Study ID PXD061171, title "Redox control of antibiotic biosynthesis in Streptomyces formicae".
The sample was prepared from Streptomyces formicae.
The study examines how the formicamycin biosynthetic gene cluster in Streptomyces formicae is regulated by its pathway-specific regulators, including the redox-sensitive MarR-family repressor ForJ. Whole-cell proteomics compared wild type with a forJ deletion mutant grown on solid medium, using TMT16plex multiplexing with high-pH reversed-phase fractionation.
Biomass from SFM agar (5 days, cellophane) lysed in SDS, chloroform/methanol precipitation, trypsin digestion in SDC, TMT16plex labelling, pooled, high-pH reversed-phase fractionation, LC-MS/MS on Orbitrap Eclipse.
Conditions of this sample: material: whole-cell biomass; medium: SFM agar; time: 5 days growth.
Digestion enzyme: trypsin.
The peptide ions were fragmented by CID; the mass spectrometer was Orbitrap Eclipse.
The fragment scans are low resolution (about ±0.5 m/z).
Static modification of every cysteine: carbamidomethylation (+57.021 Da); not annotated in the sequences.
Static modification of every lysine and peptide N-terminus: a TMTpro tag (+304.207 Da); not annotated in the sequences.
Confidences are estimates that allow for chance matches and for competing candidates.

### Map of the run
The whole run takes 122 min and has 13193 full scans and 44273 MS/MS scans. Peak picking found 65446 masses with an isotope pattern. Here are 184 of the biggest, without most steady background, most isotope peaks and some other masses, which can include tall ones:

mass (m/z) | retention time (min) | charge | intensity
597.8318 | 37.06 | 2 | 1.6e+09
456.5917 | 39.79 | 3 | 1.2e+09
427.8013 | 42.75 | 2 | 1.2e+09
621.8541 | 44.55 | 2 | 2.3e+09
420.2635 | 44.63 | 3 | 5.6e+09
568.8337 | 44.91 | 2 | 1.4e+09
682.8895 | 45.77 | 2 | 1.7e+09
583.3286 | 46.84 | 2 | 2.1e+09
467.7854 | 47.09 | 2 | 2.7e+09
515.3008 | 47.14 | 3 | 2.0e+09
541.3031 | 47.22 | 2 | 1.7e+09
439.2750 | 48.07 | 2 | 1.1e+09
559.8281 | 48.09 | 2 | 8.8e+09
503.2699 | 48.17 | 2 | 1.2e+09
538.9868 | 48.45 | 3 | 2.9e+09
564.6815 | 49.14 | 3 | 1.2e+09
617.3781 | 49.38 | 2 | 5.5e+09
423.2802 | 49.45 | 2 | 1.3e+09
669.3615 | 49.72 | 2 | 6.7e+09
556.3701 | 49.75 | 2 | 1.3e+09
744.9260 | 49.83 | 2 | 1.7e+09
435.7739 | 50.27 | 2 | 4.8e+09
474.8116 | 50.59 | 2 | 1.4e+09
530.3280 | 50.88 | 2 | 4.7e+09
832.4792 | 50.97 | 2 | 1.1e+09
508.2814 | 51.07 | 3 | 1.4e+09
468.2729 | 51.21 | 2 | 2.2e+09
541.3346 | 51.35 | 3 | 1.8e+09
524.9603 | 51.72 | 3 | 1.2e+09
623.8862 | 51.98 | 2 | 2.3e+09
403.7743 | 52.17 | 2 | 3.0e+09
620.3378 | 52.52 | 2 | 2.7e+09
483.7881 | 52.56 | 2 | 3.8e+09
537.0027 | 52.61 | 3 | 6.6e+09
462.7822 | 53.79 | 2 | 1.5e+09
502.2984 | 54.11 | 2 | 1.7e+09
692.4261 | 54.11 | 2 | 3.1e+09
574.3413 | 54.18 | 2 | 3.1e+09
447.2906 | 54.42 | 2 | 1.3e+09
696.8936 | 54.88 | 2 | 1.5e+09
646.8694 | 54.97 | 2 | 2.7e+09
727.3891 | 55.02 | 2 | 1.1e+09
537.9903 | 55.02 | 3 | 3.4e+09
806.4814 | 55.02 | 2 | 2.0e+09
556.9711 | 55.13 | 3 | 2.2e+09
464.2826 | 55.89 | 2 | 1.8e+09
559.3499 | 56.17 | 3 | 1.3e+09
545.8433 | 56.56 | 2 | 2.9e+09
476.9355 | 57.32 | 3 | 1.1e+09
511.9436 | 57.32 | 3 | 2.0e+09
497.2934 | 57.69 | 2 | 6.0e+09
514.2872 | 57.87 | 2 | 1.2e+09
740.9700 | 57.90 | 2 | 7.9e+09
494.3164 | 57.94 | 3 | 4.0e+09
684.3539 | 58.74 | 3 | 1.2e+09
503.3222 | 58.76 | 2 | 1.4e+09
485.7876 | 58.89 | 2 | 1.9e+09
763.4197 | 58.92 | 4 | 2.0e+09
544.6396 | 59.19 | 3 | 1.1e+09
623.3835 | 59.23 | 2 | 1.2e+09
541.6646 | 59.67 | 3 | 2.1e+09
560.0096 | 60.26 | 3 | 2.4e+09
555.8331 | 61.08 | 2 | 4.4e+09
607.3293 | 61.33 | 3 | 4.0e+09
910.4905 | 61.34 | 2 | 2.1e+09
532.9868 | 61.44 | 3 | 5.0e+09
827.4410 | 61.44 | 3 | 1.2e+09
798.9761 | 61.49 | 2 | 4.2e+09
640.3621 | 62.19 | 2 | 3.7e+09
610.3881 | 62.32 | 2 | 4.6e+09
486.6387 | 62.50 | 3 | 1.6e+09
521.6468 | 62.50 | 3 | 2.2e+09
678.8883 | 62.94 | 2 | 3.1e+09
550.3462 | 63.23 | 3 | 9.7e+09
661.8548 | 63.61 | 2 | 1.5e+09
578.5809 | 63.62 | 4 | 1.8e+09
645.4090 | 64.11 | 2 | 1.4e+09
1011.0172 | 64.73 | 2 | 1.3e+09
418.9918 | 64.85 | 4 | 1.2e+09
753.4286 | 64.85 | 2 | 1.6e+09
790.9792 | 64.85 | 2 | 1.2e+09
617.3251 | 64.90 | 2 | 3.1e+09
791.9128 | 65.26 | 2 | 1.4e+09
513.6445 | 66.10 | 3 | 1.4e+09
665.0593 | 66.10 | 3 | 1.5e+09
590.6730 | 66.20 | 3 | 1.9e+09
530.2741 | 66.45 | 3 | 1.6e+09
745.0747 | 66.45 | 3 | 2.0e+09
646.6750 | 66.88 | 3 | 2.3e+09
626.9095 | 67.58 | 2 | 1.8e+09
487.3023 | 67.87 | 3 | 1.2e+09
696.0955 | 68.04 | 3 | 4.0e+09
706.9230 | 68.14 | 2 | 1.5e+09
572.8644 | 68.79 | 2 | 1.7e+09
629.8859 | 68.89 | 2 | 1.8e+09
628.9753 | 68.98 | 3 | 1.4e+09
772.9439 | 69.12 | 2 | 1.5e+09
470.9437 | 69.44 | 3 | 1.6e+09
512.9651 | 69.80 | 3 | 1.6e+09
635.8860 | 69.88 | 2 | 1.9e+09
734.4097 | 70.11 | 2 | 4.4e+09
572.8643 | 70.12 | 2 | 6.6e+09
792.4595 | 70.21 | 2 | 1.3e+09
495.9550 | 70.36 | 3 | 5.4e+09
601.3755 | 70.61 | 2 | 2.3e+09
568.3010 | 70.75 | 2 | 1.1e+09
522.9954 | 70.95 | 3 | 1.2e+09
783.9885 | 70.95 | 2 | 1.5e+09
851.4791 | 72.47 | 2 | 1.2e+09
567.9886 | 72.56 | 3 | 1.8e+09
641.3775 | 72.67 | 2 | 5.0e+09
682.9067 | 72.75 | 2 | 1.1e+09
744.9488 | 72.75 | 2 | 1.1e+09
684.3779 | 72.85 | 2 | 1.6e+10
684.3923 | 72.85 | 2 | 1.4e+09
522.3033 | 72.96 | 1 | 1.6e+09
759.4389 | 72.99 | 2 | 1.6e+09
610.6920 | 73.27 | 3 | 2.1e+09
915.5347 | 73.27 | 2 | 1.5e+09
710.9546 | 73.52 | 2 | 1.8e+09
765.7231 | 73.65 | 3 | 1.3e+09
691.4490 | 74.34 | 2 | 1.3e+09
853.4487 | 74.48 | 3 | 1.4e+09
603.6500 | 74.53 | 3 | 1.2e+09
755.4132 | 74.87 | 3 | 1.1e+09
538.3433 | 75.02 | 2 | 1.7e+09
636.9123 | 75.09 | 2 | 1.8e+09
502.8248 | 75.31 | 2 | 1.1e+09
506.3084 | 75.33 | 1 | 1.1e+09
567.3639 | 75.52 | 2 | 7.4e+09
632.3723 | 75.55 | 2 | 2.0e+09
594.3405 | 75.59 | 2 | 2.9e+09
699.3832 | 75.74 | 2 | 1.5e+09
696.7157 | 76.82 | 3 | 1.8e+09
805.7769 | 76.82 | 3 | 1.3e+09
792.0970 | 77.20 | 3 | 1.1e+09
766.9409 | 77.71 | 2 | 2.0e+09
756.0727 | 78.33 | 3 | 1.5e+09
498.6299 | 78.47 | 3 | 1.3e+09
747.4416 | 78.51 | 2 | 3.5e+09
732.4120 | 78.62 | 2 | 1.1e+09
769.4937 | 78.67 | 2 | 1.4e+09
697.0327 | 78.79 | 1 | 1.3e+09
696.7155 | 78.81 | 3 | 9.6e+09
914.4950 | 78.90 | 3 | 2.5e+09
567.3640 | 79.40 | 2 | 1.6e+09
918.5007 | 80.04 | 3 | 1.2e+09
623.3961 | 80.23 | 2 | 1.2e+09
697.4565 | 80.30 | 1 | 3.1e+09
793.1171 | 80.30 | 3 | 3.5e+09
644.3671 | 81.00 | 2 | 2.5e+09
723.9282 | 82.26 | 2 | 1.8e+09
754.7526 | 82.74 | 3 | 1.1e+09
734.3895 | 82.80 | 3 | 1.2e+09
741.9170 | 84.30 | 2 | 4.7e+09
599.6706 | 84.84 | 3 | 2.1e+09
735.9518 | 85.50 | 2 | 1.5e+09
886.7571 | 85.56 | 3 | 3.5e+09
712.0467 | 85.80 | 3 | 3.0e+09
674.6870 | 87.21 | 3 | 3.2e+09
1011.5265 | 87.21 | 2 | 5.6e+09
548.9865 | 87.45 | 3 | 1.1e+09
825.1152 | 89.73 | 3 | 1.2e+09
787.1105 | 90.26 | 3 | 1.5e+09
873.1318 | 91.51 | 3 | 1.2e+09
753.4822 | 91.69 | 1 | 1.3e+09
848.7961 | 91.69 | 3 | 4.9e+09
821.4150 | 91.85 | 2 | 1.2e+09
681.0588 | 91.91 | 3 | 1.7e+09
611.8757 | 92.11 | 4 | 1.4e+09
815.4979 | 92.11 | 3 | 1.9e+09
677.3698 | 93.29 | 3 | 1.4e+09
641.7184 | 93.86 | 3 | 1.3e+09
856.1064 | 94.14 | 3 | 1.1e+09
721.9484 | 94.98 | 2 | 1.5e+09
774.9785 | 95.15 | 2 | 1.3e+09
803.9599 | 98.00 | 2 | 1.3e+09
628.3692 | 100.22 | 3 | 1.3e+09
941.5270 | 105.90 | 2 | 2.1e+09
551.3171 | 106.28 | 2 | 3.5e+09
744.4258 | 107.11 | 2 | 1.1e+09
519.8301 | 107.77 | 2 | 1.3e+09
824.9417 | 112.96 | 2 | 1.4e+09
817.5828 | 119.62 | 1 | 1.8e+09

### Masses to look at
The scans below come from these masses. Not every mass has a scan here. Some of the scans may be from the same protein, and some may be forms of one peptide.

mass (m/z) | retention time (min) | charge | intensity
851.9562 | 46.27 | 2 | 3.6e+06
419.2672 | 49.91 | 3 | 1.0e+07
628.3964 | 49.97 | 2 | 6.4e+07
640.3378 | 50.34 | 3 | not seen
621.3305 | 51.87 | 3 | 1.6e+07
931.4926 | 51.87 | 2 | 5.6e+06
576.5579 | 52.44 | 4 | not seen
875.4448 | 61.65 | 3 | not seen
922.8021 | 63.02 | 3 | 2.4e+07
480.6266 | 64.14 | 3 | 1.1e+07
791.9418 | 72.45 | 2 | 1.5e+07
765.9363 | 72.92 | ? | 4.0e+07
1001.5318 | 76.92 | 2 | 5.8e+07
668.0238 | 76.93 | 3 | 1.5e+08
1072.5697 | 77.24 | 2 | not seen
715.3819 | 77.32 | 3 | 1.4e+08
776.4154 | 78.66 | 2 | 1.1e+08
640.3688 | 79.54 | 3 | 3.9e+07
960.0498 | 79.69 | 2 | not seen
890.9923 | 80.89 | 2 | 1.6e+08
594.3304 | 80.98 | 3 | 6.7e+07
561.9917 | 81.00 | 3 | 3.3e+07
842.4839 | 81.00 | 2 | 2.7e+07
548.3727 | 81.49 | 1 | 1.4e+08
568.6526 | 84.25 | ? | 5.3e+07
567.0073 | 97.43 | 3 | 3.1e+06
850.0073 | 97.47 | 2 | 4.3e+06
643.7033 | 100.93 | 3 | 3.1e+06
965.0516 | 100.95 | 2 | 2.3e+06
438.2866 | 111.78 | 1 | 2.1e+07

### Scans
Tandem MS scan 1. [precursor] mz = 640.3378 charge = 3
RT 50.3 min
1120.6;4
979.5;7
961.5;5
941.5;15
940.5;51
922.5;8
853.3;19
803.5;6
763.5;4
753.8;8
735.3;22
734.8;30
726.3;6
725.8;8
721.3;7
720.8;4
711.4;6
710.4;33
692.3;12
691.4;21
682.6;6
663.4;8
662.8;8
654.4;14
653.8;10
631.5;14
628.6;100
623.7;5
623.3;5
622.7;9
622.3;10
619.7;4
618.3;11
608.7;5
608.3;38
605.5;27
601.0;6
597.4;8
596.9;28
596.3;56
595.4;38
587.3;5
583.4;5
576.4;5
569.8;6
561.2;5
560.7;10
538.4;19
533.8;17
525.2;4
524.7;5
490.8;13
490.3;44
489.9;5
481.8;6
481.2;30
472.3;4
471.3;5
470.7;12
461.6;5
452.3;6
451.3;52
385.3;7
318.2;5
Call: GVDYNSPTADGSK (0.99)
Protein: Neutral metalloproteinase (KY5_0630c, A0A291Q2C1)
What each peak is:
  451.3 y1+
  538.4 y2+
  595.4 y3+
  710.4 y4+
  979.5 y7+
  490.3 y7++
  533.8 y8++
  576.4 b3+
  853.3 b5+
  940.5 b6+
  470.7 b6++
  569.8 b8++
  605.5 b9++
  691.4 b11++
  734.8 b12++
  763.5 y5-H2O+
  961.5 y7-H2O+
  481.2 y7-H2O++
  922.5 b6-H2O+
  1120.6 b8-H2O+
  560.7 b8-H2O++
  596.3 b9-H2O++
  653.8 b10-H2O++
  725.8 b12-H2O++
  452.3 y1+ isotope
  941.5 b6+ isotope

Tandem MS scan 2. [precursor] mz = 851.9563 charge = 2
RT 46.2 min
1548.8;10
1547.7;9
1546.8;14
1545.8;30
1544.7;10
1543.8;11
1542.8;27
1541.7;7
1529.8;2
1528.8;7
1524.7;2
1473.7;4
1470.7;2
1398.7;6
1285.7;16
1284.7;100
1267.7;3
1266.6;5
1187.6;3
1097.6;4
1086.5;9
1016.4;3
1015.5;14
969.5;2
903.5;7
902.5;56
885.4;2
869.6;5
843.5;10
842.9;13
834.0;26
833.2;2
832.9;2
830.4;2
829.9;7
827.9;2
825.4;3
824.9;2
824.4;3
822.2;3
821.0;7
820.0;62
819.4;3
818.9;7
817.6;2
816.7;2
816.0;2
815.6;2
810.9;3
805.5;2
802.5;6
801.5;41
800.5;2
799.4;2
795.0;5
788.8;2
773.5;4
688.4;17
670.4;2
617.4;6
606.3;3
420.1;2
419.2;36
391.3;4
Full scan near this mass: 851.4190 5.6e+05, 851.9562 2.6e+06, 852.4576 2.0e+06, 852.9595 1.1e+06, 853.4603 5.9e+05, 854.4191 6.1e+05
Call: NPTALPAQSGTGER (0.99)
Protein: Putative secreted protein (KY5_4838c, A0A291QEB8)
What each peak is:
  606.3 y6+
  805.5 y8+
  902.5 y9+
  1015.5 y10+
  1086.5 y11+
  1187.6 y12+
  1284.7 y13+
  419.2 b1+
  617.4 b3+
  688.4 b4+
  801.5 b5+
  969.5 b7+
  1097.6 b8+
  1528.8 b13+
  885.4 y9-NH3+
  1266.6 y13-H2O+
  670.4 b4-H2O+
  391.3 a1+
  773.5 a5+
  842.9 parent-H2O++
  420.1 b1+ isotope
  802.5 b5+ isotope
  903.5 y9+ isotope
  1016.4 y10+ isotope
  1285.7 y13+ isotope
  1529.8 b13+ isotope

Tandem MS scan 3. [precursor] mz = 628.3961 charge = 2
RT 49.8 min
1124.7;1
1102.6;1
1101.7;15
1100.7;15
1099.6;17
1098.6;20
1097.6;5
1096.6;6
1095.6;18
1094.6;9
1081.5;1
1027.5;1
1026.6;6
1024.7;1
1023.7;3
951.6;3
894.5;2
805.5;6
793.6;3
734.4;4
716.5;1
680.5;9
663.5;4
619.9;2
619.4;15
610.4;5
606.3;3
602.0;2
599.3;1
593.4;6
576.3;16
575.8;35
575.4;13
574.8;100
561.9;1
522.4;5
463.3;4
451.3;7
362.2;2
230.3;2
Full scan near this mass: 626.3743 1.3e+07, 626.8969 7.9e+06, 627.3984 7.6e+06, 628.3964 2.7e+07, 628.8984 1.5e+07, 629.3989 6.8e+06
Call: GTLSAAK (0.99)
Protein: Neutral metalloproteinase (KY5_0630c, A0A291Q2C1)
What each peak is:
  451.3 y1+
  522.4 y2+
  593.4 y3+
  680.5 y4+
  793.6 y5+
  894.5 y6+
  362.2 b1+
  463.3 b2+
  576.3 b3+
  734.4 b5+
  805.5 b6+
  575.4 y3-H2O+
  716.5 b5-H2O+
  619.4 parent-H2O++

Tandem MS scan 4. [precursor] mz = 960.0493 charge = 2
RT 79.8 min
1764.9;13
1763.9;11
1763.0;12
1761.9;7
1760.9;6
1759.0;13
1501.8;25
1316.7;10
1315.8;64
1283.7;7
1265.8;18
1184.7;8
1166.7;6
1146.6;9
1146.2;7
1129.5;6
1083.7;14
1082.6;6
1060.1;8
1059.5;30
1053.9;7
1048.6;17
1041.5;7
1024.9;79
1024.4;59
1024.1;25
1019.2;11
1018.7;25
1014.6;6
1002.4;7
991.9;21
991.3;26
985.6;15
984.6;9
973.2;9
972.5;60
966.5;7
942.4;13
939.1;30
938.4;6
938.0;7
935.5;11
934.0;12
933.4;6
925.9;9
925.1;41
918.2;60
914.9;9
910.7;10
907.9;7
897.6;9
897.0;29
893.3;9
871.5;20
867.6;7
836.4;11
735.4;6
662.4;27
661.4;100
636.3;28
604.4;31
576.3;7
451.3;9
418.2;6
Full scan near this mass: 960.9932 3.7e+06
Call: LGEPAVIVTVPGSGYR (0.90)
Protein: Transcriptional regulatory protein CutR (KY5_5991, A0A291QH18)
What each peak is:
  636.3 y6+
  735.4 y7+
  836.4 y8+
  935.5 y9+
  1048.6 y10+
  1315.8 y13+
  1501.8 y15+
  418.2 b1+
  604.4 b3+
  871.5 b6+
  984.6 b7+
  1083.7 b8+
  1184.7 b9+
  1283.7 b10+
  1129.5 y11-H2O+
  966.5 b7-H2O+
  1166.7 b9-H2O+
  1265.8 b10-H2O+
  576.3 a3+
  1316.7 y13+ isotope

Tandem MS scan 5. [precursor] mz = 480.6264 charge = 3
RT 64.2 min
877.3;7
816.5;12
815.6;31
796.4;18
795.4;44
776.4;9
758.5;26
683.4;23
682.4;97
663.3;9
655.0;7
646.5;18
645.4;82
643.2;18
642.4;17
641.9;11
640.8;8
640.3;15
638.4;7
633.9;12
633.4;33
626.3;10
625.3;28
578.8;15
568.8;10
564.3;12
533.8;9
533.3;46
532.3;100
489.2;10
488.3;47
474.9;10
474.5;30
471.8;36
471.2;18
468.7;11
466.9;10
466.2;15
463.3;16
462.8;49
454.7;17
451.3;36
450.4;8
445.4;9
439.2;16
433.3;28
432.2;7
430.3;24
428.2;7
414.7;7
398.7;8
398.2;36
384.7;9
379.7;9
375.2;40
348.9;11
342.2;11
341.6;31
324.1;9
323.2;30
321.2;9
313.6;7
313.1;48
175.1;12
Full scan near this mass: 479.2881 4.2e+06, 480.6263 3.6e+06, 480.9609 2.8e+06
Call: QVLLGHLAER (0.99)
Protein: ATPase (KY5_1286, A0A291Q4A4)
What each peak is:
  175.1 y1+
  375.2 y3+
  488.3 y4+
  625.3 y5+
  313.1 y5++
  682.4 y6+
  341.6 y6++
  795.4 y7+
  398.2 y7++
  454.7 y8++
  433.3 b1+
  532.3 b2+
  645.4 b3+
  758.5 b4+
  815.6 b5+
  533.8 b7++
  568.8 b8++
  633.4 b9++
  471.2 y4-NH3+
  474.5 parent-H2O+++
  489.2 y4+ isotope
  626.3 y5+ isotope
  646.5 b3+ isotope
  683.4 y6+ isotope
  796.4 y7+ isotope
  816.5 b5+ isotope

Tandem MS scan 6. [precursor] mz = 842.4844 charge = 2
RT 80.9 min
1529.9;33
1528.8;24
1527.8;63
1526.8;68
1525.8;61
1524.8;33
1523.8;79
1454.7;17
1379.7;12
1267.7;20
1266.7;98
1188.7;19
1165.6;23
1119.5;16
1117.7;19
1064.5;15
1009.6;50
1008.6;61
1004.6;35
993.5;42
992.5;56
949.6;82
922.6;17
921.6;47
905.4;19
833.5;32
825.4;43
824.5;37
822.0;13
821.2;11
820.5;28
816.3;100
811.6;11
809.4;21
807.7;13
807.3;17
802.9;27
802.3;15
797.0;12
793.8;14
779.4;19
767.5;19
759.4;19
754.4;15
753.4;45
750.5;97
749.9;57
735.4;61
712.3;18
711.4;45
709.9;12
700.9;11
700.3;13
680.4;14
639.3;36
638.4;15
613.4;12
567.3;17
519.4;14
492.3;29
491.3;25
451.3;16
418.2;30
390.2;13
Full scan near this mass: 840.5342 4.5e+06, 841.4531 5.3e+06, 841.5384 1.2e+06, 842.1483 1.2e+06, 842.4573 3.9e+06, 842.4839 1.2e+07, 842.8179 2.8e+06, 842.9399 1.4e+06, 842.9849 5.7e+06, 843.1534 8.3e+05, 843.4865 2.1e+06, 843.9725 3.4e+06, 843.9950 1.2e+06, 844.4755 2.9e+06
Call: LTTDAVVLATGYR (0.99)
Protein: L-lysine N6-monooxygenase MbtG (KY5_1976c, A0A291Q6C8)
What each peak is:
  567.3 y5+
  680.4 y6+
  779.4 y7+
  949.6 y9+
  1064.5 y10+
  1165.6 y11+
  1266.7 y12+
  418.2 b1+
  519.4 b2+
  735.4 b4+
  905.4 b6+
  1004.6 b7+
  1117.7 b8+
  1188.7 b9+
  491.3 a2+
  390.2 a1+ or y7++
  833.5 parent-H2O++
  1267.7 y12+ isotope

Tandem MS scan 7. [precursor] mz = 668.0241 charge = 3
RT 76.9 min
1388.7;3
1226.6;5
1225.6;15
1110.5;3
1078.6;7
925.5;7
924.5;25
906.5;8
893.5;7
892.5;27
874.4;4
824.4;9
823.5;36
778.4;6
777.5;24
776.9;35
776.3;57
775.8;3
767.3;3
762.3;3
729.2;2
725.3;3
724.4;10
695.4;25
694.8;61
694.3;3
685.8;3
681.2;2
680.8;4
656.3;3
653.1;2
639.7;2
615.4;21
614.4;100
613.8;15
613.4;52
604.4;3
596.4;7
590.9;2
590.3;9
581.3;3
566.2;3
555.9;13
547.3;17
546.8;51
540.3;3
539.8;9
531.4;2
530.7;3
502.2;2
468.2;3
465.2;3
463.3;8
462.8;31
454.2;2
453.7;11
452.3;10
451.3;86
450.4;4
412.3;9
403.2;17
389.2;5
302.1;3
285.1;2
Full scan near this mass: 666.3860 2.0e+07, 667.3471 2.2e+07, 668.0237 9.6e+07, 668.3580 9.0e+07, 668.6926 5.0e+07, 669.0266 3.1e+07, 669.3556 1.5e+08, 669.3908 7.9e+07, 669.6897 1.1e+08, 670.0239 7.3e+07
Call: YGAQVTWDYYK (0.99)
Protein: Neutral metalloproteinase (KY5_0630c, A0A291Q2C1)
What each peak is:
  451.3 y1+
  614.4 y2+
  777.5 y3+
  389.2 y3++
  892.5 y4+
  1078.6 y5+
  539.8 y5++
  590.3 y6++
  468.2 b1+
  724.4 b4+
  823.5 b5+
  412.3 b5++
  924.5 b6+
  462.8 b6++
  1110.5 b7+
  555.9 b7++
  1225.6 b8+
  613.4 b8++
  1388.7 b9+
  694.8 b9++
  776.3 b10++
  874.4 y4-H2O+
  530.7 y5-H2O++
  581.3 y6-H2O++
  403.2 b5-H2O++
  906.5 b6-H2O+
  453.7 b6-H2O++
  546.8 b7-H2O++
  604.4 b8-H2O++
  685.8 b9-H2O++
  767.3 b10-H2O++
  452.3 y1+ isotope
  615.4 y2+ isotope
  725.3 b4+ isotope
  778.4 y3+ isotope
  824.4 b5+ isotope
  893.5 y4+ isotope
  925.5 b6+ isotope
  1226.6 b8+ isotope

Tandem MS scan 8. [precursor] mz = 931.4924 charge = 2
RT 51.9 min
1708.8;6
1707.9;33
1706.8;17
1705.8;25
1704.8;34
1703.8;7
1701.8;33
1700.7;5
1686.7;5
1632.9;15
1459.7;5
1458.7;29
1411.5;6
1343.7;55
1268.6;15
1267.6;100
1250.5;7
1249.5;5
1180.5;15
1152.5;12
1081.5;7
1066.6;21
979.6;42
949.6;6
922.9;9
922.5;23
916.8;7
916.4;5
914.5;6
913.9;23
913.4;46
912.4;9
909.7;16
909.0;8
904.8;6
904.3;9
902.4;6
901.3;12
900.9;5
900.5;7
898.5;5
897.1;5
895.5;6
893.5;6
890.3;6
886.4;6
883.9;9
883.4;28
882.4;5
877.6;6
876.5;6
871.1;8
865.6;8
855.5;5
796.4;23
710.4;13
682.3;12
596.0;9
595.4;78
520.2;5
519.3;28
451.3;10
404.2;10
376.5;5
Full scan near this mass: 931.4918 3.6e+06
Against scan 1, this peptide measures about 57.02 Da lighter. Recurring here: scan 1's y1+, y3+, y4+ and y7+. Moved by the same mass: that scan's b3+ to 519.3 (b2+ here), b5+ to 796.4 (b4+ here), b6+ to 883.4 (b5+ here).
Call: VDYNSPTADGSK (0.99)
Protein: Neutral metalloproteinase (KY5_0630c, A0A291Q2C1)
What each peak is:
  451.3 y1+
  595.4 y3+
  710.4 y4+
  882.4 y6+
  979.6 y7+
  1066.6 y8+
  1180.5 y9+
  1343.7 y10+
  1458.7 y11+
  404.2 b1+
  519.3 b2+
  682.3 b3+
  796.4 b4+
  883.4 b5+
  1081.5 b7+
  1152.5 b8+
  1267.6 b9+
  1411.5 b11+
  1249.5 b9-H2O+
  1250.5 b9-NH3+
  855.5 a5+
  922.5 parent-H2O++
  520.2 b2+ isotope
  1268.6 b9+ isotope
  1459.7 y11+ isotope

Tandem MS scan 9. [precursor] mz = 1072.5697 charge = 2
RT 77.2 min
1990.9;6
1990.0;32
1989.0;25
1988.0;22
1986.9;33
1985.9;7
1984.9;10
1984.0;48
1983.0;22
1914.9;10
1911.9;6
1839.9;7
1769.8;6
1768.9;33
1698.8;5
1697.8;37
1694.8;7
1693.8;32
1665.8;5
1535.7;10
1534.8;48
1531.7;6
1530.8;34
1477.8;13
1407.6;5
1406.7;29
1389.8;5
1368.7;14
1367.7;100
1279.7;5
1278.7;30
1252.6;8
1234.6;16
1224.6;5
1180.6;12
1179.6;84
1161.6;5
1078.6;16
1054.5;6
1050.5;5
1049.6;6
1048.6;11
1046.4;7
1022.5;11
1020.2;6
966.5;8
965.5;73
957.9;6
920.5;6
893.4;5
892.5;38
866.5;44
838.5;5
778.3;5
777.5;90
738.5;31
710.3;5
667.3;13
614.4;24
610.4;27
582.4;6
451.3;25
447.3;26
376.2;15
Compared with scan 7, this peptide measures about 142.07 Da heavier. The peaks in common include that scan's y1+, y2+, y3+, y4+ and y5+. Shifted by that mass: that scan's b1+ to 610.4 (b3+ here), b4+ to 866.5 (b6+ here), b5+ to 965.5 (b7+ here), b7+ to 1252.6 (b9+ here), b8+ to 1367.7 (b10+ here).
Call: AAYGAQVTWDYYK (0.99)
Protein: Neutral metalloproteinase (KY5_0630c, A0A291Q2C1)
What each peak is:
  451.3 y1+
  614.4 y2+
  777.5 y3+
  892.5 y4+
  1078.6 y5+
  1179.6 y6+
  1278.7 y7+
  1406.7 y8+
  1477.8 y9+
  1534.8 y10+
  1697.8 y11+
  1768.9 y12+
  376.2 b1+
  447.3 b2+
  610.4 b3+
  667.3 b4+
  738.5 b5+
  866.5 b6+
  965.5 b7+
  1252.6 b9+
  1367.7 b10+
  1530.8 b11+
  1693.8 b12+
  1161.6 y6-H2O+
  1389.8 y8-NH3+
  1048.6 b8-H2O+
  1234.6 b9-H2O+
  582.4 a3+
  710.3 a5+
  838.5 a6+
  1224.6 a9+
  1665.8 a12+
  778.3 y3+ isotope
  893.4 y4+ isotope
  966.5 b7+ isotope
  1180.6 y6+ isotope
  1279.7 y7+ isotope
  1368.7 b10+ isotope
  1407.6 y8+ isotope
  1531.7 b11+ isotope
  1535.7 y10+ isotope
  1694.8 b12+ isotope
  1698.8 y11+ isotope
  1769.8 y12+ isotope

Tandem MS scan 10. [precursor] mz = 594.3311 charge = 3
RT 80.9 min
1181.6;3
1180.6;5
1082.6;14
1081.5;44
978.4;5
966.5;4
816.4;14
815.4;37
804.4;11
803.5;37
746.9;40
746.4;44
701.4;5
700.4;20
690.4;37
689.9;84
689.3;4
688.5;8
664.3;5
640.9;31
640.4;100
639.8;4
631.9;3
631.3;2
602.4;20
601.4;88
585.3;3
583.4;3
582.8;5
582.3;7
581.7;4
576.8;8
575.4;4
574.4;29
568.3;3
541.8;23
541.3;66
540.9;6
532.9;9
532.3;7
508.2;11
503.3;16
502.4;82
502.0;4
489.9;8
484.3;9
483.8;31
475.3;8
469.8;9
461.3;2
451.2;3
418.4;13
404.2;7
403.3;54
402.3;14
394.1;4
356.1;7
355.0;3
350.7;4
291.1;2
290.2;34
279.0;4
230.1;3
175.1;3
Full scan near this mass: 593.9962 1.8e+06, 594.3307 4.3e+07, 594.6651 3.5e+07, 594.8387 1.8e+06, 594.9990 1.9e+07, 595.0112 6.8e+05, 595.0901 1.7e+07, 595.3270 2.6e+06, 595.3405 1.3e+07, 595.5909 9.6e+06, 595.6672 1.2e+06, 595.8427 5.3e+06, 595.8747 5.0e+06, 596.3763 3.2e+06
Call: IGVNDYDVVVLDR (0.99)
Protein: Transcriptional regulatory protein CutR (KY5_5991, A0A291QH18)
What each peak is:
  175.1 y1+
  290.2 y2+
  403.3 y3+
  502.4 y4+
  601.4 y5+
  700.4 y6+
  350.7 y6++
  815.4 y7+
  978.4 y8+
  489.9 y8++
  418.4 b1+
  475.3 b2+
  574.4 b3+
  688.5 b4+
  803.5 b5+
  402.3 b5++
  966.5 b6+
  483.8 b6++
  1081.5 b7+
  541.3 b7++
  1180.6 b8+
  640.4 b9++
  689.9 b10++
  746.4 b11++
  532.3 b7-H2O++
  631.3 b9-H2O++
  404.2 y3+ isotope
  503.3 y4+ isotope
  575.4 b3+ isotope
  602.4 y5+ isotope
  689.3 b4+ isotope
  701.4 y6+ isotope
  804.4 b5+ isotope
  816.4 y7+ isotope
  1082.6 b7+ isotope
  1181.6 b8+ isotope

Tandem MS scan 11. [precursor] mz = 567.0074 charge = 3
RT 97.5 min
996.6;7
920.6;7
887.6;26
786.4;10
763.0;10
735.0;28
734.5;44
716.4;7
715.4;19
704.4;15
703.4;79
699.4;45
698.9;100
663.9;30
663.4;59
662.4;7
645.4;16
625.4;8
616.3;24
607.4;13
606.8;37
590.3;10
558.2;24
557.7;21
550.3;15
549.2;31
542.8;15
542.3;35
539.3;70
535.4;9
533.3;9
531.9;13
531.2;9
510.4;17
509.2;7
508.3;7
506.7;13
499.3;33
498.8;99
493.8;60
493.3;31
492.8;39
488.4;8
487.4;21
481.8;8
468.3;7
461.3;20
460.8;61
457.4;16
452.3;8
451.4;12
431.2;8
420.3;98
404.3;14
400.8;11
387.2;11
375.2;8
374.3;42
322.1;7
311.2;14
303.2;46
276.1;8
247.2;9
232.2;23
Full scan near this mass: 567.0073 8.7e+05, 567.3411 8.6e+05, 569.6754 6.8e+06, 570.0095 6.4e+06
Call: LDGIPLAVELAAGR (0.99)
Protein: ATPase (KY5_1286, A0A291Q4A4)
What each peak is:
  232.2 y2+
  303.2 y3+
  374.3 y4+
  487.4 y5+
  616.3 y6+
  715.4 y7+
  786.4 y8+
  996.6 y10+
  498.8 y10++
  533.3 b2+
  590.3 b3+
  703.4 b4+
  492.8 b7++
  542.3 b8++
  606.8 b9++
  663.4 b10++
  698.9 b11++
  734.5 b12++
  763.0 b13++
  375.2 y4+ isotope
  488.4 y5+ isotope
  704.4 b4+ isotope
  716.4 y7+ isotope

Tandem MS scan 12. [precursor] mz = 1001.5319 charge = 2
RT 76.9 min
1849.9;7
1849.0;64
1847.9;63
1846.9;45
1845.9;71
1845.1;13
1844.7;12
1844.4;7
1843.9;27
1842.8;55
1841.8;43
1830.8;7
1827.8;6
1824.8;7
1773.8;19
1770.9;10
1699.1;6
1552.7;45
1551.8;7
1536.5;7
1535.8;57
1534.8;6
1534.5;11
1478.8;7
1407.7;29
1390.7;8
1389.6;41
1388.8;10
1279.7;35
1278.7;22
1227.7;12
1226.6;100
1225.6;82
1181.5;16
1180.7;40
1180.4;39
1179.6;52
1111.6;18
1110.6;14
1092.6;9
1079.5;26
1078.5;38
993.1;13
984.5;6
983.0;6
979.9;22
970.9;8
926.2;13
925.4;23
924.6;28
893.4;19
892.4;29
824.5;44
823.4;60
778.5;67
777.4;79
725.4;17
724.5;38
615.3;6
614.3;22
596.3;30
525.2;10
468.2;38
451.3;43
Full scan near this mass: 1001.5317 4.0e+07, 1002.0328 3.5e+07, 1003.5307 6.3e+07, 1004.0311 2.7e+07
The same neutral mass as scan 7, in a different charge state and at about the same time. Recurring here: that scan's b6+, b7+, b8+, y1+, y2+, y3+, y4+ and y5+.
Call: YGAQVTWDYYK (0.99)
Protein: Neutral metalloproteinase (KY5_0630c, A0A291Q2C1)
What each peak is:
  451.3 y1+
  614.3 y2+
  777.4 y3+
  892.4 y4+
  1078.5 y5+
  1179.6 y6+
  1278.7 y7+
  468.2 b1+
  525.2 b2+
  596.3 b3+
  724.5 b4+
  823.4 b5+
  924.6 b6+
  1110.6 b7+
  1225.6 b8+
  1551.8 b10+
  1389.6 y8-NH3+
  1092.6 b7-H2O+
  1388.8 b9+ or y8-H2O+
  615.3 y2+ isotope
  725.4 b4+ isotope
  893.4 y4+ isotope
  1079.5 y5+ isotope
  1180.4 y6+ isotope
  1390.7 y8-NH3+ isotope

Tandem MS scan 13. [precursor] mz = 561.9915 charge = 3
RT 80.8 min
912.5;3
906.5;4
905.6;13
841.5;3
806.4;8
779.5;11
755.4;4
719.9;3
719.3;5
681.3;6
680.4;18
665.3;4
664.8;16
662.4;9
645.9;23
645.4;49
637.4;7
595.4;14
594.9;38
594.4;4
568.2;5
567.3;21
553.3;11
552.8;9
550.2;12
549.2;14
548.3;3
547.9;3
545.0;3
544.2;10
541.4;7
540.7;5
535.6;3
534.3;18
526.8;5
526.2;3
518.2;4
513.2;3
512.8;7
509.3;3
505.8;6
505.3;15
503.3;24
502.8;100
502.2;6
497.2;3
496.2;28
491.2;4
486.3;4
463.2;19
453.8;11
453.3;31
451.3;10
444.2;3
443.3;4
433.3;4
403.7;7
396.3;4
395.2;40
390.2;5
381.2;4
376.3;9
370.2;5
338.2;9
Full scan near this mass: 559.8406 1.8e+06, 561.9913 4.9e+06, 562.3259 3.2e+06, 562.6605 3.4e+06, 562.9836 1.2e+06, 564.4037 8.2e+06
The same neutral mass as scan 6, at another charge and at about the same time. Shared peaks include scan 6's b6+, y5+, y6+ and y7+.
Call: LTTDAVVLATGYR (0.99)
Protein: L-lysine N6-monooxygenase MbtG (KY5_1976c, A0A291Q6C8)
What each peak is:
  338.2 y2+
  395.2 y3+
  496.2 y4+
  567.3 y5+
  680.4 y6+
  779.5 y7+
  806.4 b5+
  905.6 b6+
  453.3 b6++
  502.8 b7++
  594.9 b9++
  645.4 b10++
  755.4 b12++
  549.2 y5-H2O+
  662.4 y6-H2O+
  396.3 y3+ isotope
  497.2 y4+ isotope
  568.2 y5+ isotope
  681.3 y6+ isotope
  906.5 b6+ isotope

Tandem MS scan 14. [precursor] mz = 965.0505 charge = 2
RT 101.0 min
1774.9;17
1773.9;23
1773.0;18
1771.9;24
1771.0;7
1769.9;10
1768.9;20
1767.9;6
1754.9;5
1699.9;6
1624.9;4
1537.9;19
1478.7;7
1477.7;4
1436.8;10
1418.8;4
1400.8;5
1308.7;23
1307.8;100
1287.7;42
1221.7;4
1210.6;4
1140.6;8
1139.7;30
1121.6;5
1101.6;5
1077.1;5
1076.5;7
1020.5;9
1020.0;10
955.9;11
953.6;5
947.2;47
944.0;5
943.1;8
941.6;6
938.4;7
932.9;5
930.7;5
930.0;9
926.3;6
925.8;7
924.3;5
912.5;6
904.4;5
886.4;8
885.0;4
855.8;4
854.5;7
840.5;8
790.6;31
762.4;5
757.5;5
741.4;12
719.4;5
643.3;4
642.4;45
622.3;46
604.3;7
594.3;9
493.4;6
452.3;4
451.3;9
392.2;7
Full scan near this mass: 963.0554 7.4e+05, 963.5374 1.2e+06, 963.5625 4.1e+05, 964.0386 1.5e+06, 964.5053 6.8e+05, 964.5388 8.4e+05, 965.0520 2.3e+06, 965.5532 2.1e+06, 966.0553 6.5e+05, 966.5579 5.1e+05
Call: STEPAPTLADLAGLLR (0.99)
Protein: histidine kinase (KY5_1794, A0A291Q5D5)
What each peak is:
  642.4 y6+
  757.5 y7+
  941.6 y9+
  1139.7 y11+
  1210.6 y12+
  1307.8 y13+
  1436.8 y14+
  1537.9 y15+
  392.2 b1+
  493.4 b2+
  622.3 b3+
  719.4 b4+
  790.6 b5+
  1101.6 b8+
  1287.7 b10+
  1400.8 b11+
  1754.9 b15+
  1121.6 y11-H2O+
  1418.8 y14-H2O+
  604.3 b3-H2O+
  1624.9 b14-NH3+
  594.3 a3+
  762.4 a5+
  955.9 parent-H2O++
  643.3 y6+ isotope
  1140.6 y11+ isotope
  1308.7 y13+ isotope

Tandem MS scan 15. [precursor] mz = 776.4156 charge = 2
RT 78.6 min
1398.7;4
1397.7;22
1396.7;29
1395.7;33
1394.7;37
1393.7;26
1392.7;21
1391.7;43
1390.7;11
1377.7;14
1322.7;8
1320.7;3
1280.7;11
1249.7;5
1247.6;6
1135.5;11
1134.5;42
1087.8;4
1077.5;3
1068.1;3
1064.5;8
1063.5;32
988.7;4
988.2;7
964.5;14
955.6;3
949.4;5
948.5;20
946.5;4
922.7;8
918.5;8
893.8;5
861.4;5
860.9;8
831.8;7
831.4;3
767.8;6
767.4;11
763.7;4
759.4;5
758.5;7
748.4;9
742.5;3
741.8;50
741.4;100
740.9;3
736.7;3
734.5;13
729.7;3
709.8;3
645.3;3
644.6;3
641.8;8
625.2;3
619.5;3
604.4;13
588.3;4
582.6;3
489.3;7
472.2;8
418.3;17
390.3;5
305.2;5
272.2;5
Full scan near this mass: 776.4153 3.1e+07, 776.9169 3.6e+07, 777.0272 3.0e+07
Call: LGESSWVWQR (0.99)
Protein: Glycosyl hydrolase family 98 putative carbohydrate-binding module domain-containing protein (KY5_3853, A0A291QAY6)
What each peak is:
  489.3 y3+
  588.3 y4+
  861.4 y6+
  948.5 y7+
  1077.5 y8+
  1134.5 y9+
  418.3 b1+
  604.4 b3+
  964.5 b6+
  1063.5 b7+
  1249.7 b8+
  1377.7 b9+
  472.2 y3-NH3+
  946.5 b6-H2O+
  390.3 a1+
  767.4 parent-H2O++
  949.4 y7+ isotope
  1064.5 b7+ isotope
  1135.5 y9+ isotope

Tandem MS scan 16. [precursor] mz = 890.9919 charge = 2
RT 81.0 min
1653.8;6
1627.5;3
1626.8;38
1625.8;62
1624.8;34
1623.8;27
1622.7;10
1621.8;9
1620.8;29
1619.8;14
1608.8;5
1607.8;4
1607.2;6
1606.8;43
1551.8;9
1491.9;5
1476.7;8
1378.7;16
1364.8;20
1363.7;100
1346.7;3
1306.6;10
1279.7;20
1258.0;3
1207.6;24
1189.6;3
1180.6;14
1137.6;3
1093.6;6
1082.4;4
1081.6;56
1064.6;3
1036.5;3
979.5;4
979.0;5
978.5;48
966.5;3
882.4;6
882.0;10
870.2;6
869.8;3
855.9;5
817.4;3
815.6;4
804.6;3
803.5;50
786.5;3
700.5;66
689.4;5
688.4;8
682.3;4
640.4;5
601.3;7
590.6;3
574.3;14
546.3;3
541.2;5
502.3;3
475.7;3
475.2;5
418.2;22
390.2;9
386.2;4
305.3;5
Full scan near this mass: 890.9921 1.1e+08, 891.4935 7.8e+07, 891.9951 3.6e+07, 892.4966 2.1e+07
Same neutral mass as scan 10, in a different charge state and at about the same time. Shared peaks include scan 10's b6+, b7+, b8+, y4+, y5+, y6+, y7+ and y8+.
Call: IGVNDYDVVVLDR (0.99)
Protein: Transcriptional regulatory protein CutR (KY5_5991, A0A291QH18)
What each peak is:
  502.3 y4+
  601.3 y5+
  700.5 y6+
  815.6 y7+
  978.5 y8+
  1093.6 y9+
  1207.6 y10+
  1306.6 y11+
  1363.7 y12+
  418.2 b1+
  475.2 b2+
  574.3 b3+
  688.4 b4+
  803.5 b5+
  966.5 b6+
  1081.6 b7+
  1180.6 b8+
  1279.7 b9+
  1378.7 b10+
  1491.9 b11+
  1606.8 b12+
  386.2 y3-NH3+
  1189.6 y10-H2O+
  1346.7 y12-NH3+
  786.5 b5-NH3+
  1064.6 b7-NH3+
  390.2 a1+
  546.3 a3+
  882.0 parent-H2O++
  804.6 b5+ isotope
  1082.4 b7+ isotope
  1364.8 y12+ isotope

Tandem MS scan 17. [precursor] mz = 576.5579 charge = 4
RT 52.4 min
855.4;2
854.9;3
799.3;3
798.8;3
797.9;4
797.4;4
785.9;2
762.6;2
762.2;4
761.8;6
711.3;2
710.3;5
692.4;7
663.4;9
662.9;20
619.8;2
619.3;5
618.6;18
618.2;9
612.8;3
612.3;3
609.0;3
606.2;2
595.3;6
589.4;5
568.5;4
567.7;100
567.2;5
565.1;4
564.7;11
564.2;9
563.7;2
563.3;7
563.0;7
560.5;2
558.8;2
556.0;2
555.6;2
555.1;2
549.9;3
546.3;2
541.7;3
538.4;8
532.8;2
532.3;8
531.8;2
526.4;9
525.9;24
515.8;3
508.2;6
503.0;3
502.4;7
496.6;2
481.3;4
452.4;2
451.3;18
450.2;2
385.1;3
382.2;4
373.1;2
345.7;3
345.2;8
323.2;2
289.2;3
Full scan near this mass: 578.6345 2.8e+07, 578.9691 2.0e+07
Compared with scan 1, this peptide measures about 384.21 Da heavier. Recurring here: scan 1's y1+, y2+, y3+ and y4+. Shifted by that mass, divided by the ion's charge: scan 1's b6++ to 662.9 (b9++ here).
Call: RIN[Deamidated]GVDYNSPTADGSK (0.90); RINGVDYN[Deamidated]SPTADGSK (0.05)
Protein: Neutral metalloproteinase (KY5_0630c, A0A291Q2C1)
What each peak is under the best match:
  451.3 y1+
  538.4 y2+
  595.3 y3+
  710.3 y4+
  345.2 b3++
  662.9 b9++
  452.4 y1+ isotope
  711.3 y4+ isotope

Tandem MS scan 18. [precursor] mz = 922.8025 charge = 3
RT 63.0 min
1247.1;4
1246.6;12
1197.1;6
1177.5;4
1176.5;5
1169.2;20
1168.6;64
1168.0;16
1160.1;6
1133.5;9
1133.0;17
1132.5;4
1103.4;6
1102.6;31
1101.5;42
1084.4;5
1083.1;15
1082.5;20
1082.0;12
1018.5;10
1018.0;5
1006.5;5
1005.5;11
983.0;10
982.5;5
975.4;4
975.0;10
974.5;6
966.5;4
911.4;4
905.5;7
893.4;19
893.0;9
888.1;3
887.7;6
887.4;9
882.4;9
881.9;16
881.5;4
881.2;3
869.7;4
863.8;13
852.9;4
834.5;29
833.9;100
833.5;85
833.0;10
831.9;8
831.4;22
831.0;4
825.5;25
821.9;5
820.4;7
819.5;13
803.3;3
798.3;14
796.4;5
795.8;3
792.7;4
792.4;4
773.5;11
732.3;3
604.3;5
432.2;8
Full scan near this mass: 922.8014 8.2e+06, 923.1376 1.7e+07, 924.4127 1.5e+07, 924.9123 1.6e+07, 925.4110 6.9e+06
Call: DANDVWGNGKPSNAQTAGVDAA (0.99)
Protein: Neutral metalloproteinase (KY5_0630c, A0A291Q2C1)
What each peak is:
  432.2 y5+
  604.3 y7+
  732.3 y8+
  803.3 y9+
  1101.5 y12+
  881.5 y16++
  975.0 y17++
  819.5 b5+
  1005.5 b6+
  1176.5 b8+
  833.9 b10++
  882.4 b11++
  983.0 b13++
  1018.5 b14++
  1082.5 b15++
  1133.0 b16++
  1168.6 b17++
  1246.6 b19++
  820.4 b5+ isotope
  1006.5 b6+ isotope
  1102.6 y12+ isotope
  1177.5 b8+ isotope

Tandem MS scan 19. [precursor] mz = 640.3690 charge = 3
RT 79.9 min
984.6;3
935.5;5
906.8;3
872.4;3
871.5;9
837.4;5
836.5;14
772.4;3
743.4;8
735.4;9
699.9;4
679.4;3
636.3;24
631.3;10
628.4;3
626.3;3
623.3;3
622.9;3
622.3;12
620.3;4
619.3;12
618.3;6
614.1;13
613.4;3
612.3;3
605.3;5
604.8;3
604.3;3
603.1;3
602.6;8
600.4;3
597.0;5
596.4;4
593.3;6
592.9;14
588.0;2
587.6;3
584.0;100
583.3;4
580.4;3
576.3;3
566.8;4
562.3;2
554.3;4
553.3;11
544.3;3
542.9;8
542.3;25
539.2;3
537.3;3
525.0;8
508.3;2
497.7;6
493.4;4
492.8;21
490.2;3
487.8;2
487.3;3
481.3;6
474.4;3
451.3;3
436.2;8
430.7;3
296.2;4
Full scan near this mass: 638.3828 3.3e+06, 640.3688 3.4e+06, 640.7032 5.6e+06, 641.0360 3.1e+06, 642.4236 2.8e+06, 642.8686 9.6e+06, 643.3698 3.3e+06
The same neutral mass as scan 4, in a different charge state and at about the same time. The peaks in common include scan 4's b3+, b6+, b7+, y6+, y7+, y8+ and y9+.
Call: LGEPAVIVTVPGSGYR (0.99)
Protein: Transcriptional regulatory protein CutR (KY5_5991, A0A291QH18)
What each peak is:
  539.2 y5+
  636.3 y6+
  735.4 y7+
  836.5 y8+
  935.5 y9+
  604.3 b3+
  772.4 b5+
  871.5 b6+
  436.2 b6++
  984.6 b7+
  492.8 b7++
  542.3 b8++
  592.9 b9++
  618.3 y6-H2O+
  619.3 y6-NH3+
  584.0 b9-H2O++
  620.3 y6-NH3+ isotope
  837.4 y8+ isotope
  872.4 b6+ isotope

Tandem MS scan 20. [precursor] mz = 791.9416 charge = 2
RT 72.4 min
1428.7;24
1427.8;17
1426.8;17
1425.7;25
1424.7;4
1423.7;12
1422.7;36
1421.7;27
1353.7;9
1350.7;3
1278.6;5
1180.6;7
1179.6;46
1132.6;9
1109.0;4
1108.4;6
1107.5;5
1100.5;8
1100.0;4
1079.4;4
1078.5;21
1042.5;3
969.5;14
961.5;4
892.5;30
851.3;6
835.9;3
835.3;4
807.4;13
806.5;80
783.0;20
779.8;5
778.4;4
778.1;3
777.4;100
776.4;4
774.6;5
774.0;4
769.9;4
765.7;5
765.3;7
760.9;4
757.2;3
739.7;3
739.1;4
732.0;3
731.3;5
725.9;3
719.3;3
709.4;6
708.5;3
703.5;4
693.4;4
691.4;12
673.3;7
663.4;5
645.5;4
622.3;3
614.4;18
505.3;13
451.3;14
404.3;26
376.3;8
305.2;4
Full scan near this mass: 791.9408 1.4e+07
Compared with scan 12, this peptide measures about 419.18 Da lighter. The peaks in common include scan 12's y1+, y2+, y3+, y4+, y5+ and y6+. Shifted by that mass: that scan's b5+ to 404.3 (b1+ here), b6+ to 505.3 (b2+ here), b7+ to 691.4 (b3+ here), b8+ to 806.5 (b4+ here), b10+ to 1132.6 (b6+ here).
Call: VTWDYYK (0.99)
Protein: Neutral metalloproteinase (KY5_0630c, A0A291Q2C1)
What each peak is:
  451.3 y1+
  614.4 y2+
  777.4 y3+
  892.5 y4+
  1078.5 y5+
  1179.6 y6+
  404.3 b1+
  505.3 b2+
  691.4 b3+
  806.5 b4+
  969.5 b5+
  1132.6 b6+
  673.3 b3-H2O+
  376.3 a1+
  663.4 a3+
  783.0 parent-H2O++
  807.4 b4+ isotope
  1079.4 y5+ isotope
  1180.6 y6+ isotope

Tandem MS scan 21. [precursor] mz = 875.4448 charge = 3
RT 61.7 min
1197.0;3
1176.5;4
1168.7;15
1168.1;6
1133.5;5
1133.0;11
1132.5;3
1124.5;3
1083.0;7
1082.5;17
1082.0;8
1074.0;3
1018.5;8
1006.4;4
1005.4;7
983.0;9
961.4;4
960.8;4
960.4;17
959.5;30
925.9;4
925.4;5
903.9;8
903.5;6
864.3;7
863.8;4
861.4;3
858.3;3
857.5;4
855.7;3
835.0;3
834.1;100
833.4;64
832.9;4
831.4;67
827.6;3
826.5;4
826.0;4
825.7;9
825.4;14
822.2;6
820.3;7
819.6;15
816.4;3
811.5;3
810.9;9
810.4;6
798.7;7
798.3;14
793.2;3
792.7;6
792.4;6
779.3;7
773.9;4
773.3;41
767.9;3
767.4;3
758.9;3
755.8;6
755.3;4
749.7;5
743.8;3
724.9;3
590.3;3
Against scan 18, this peptide measures about 142.07 Da lighter. Shared peaks include that scan's b5+, b6+, b8+, b13++, b15++ and b16++. Moved by the same mass, divided by the ion's charge: that scan's y8+ to 590.3 (y6+ here), y12+ to 959.5 (y10+ here), y16++ to 810.9 (y14++ here), y17++ to 903.9 (y15++ here).
Call: DANDVWGNGKPSNAQTAGVD (0.99)
Protein: Neutral metalloproteinase (KY5_0630c, A0A291Q2C1)
What each peak is:
  590.3 y6+
  959.5 y10+
  810.9 y14++
  903.9 y15++
  819.6 b5+
  1005.4 b6+
  1176.5 b8+
  833.4 b10++
  983.0 b13++
  1082.5 b15++
  1133.0 b16++
  960.4 y10+ isotope
  1006.4 b6+ isotope

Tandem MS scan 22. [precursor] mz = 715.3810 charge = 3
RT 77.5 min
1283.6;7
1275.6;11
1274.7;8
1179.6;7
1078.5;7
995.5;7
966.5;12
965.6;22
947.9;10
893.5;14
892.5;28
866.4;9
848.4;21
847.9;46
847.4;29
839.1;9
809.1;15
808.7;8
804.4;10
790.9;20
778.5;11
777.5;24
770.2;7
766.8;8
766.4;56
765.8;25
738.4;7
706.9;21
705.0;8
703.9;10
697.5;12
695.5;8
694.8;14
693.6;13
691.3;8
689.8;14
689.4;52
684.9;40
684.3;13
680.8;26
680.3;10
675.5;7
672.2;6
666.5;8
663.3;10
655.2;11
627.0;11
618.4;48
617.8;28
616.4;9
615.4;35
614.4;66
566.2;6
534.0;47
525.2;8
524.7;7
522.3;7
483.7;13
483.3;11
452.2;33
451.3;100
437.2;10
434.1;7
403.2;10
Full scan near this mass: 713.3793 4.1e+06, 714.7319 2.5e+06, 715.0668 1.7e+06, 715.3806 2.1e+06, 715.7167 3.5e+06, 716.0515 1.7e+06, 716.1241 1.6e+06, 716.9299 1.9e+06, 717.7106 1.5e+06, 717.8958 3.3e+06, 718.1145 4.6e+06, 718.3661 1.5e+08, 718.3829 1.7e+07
Same neutral mass as scan 9, at another charge and at about the same time. Shared peaks include that scan's b6+, b7+, y1+, y2+, y3+, y4+, y5+ and y6+.
Call: AAYGAQVTWDYYK (0.99)
Protein: Neutral metalloproteinase (KY5_0630c, A0A291Q2C1)
What each peak is:
  451.3 y1+
  614.4 y2+
  777.5 y3+
  892.5 y4+
  1078.5 y5+
  1179.6 y6+
  703.9 y8++
  738.4 b5+
  866.4 b6+
  965.6 b7+
  483.3 b7++
  534.0 b8++
  627.0 b9++
  684.3 b10++
  766.4 b11++
  847.9 b12++
  524.7 b8-H2O++
  617.8 b9-H2O++
  675.5 b10-H2O++
  452.2 y1+ isotope
  615.4 y2+ isotope
  778.5 y3+ isotope
  893.5 y4+ isotope
  966.5 b7+ isotope

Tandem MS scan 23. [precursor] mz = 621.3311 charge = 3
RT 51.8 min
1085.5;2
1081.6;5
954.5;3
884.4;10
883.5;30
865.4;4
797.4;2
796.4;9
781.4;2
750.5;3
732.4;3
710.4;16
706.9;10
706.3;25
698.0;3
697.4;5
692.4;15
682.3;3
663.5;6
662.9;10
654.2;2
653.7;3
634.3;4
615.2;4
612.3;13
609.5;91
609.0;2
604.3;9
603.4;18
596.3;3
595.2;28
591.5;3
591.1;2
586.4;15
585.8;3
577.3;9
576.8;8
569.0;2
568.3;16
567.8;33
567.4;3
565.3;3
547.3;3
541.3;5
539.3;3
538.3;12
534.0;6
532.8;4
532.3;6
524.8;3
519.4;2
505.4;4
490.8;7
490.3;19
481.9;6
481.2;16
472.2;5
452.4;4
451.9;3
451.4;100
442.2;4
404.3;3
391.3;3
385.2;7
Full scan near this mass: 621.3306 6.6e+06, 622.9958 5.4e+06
Same neutral mass as scan 8, in a different charge state and at about the same time. Recurring here: scan 8's b1+, b2+, b3+, b4+, b5+, b7+, y1+ and y4+.
Call: VDYNSPTADGSK (0.99)
Protein: Neutral metalloproteinase (KY5_0630c, A0A291Q2C1)
What each peak is:
  451.4 y1+
  538.3 y2+
  710.4 y4+
  781.4 y5+
  490.3 y7++
  534.0 y8++
  404.3 b1+
  519.4 b2+
  682.3 b3+
  796.4 b4+
  883.5 b5+
  1081.6 b7+
  541.3 b7++
  576.8 b8++
  662.9 b10++
  706.3 b11++
  692.4 y4-H2O+
  481.2 y7-H2O++
  567.8 b8-H2O++
  539.3 y2+ isotope
  797.4 b4+ isotope
  884.4 b5+ isotope

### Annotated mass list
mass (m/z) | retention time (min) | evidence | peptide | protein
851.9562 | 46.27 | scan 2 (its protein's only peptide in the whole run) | NPTALPAQSGTGER | Putative secreted protein (A0A291QEB8) (rests on one peptide)
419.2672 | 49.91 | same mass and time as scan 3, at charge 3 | GTLSAAK | Neutral metalloproteinase (A0A291Q2C1)
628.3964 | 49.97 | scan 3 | GTLSAAK | Neutral metalloproteinase (A0A291Q2C1)
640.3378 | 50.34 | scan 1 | GVDYNSPTADGSK | Neutral metalloproteinase (A0A291Q2C1)
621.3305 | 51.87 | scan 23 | VDYNSPTADGSK | Neutral metalloproteinase (A0A291Q2C1)
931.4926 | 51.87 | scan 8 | VDYNSPTADGSK | Neutral metalloproteinase (A0A291Q2C1)
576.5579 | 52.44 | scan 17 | RIN[Deamidated]GVDYNSPTADGSK (site uncertain) | Neutral metalloproteinase (A0A291Q2C1)
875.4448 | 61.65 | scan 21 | DANDVWGNGKPSNAQTAGVD | Neutral metalloproteinase (A0A291Q2C1)
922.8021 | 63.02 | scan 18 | DANDVWGNGKPSNAQTAGVDAA | Neutral metalloproteinase (A0A291Q2C1)
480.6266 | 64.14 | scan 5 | QVLLGHLAER | ATPase (A0A291Q4A4)
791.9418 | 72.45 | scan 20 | VTWDYYK | Neutral metalloproteinase (A0A291Q2C1)
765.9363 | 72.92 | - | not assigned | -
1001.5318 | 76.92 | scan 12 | YGAQVTWDYYK | Neutral metalloproteinase (A0A291Q2C1)
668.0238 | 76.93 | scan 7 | YGAQVTWDYYK | Neutral metalloproteinase (A0A291Q2C1)
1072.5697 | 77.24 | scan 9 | AAYGAQVTWDYYK | Neutral metalloproteinase (A0A291Q2C1)
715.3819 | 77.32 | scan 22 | AAYGAQVTWDYYK | Neutral metalloproteinase (A0A291Q2C1)
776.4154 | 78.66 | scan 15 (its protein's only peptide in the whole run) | LGESSWVWQR | Glycosyl hydrolase family 98 putative carbohydrate-binding module domain-containing protein (A0A291QAY6) (rests on one peptide)
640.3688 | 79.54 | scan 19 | LGEPAVIVTVPGSGYR | Transcriptional regulatory protein CutR (A0A291QH18)
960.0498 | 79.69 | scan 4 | LGEPAVIVTVPGSGYR | Transcriptional regulatory protein CutR (A0A291QH18)
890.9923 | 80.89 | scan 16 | IGVNDYDVVVLDR | Transcriptional regulatory protein CutR (A0A291QH18)
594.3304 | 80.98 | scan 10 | IGVNDYDVVVLDR | Transcriptional regulatory protein CutR (A0A291QH18)
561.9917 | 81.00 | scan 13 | LTTDAVVLATGYR | L-lysine N6-monooxygenase MbtG (A0A291Q6C8)
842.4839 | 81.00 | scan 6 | LTTDAVVLATGYR | L-lysine N6-monooxygenase MbtG (A0A291Q6C8)
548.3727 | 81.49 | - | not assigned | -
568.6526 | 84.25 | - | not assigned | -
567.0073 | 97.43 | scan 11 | LDGIPLAVELAAGR | ATPase (A0A291Q4A4)
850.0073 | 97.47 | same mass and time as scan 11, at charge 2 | LDGIPLAVELAAGR | ATPase (A0A291Q4A4)
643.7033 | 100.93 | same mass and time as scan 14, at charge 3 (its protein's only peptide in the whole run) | STEPAPTLADLAGLLR | histidine kinase (A0A291Q5D5) (rests on one peptide)
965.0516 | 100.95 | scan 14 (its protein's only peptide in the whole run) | STEPAPTLADLAGLLR | histidine kinase (A0A291Q5D5) (rests on one peptide)
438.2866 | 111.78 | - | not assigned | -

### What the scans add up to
- Scans 1, 3, 7, 8, 9, 12, 17, 18, 20, 21, 22 and 23: 9 peptides of Neutral metalloproteinase (KY5_0630c, A0A291Q2C1). These scans cover residues 268-300, 466-481 and 514-520 of its 543 residues.
- Scans 4, 10, 16 and 19: 2 peptides of Transcriptional regulatory protein CutR (KY5_5991, A0A291QH18). These scans cover residues 40-52 and 201-216 of its 217 residues.
- Scans 5 and 11: 2 peptides of ATPase (KY5_1286, A0A291Q4A4). These scans cover residues 97-106 and 196-209 of its 716 residues.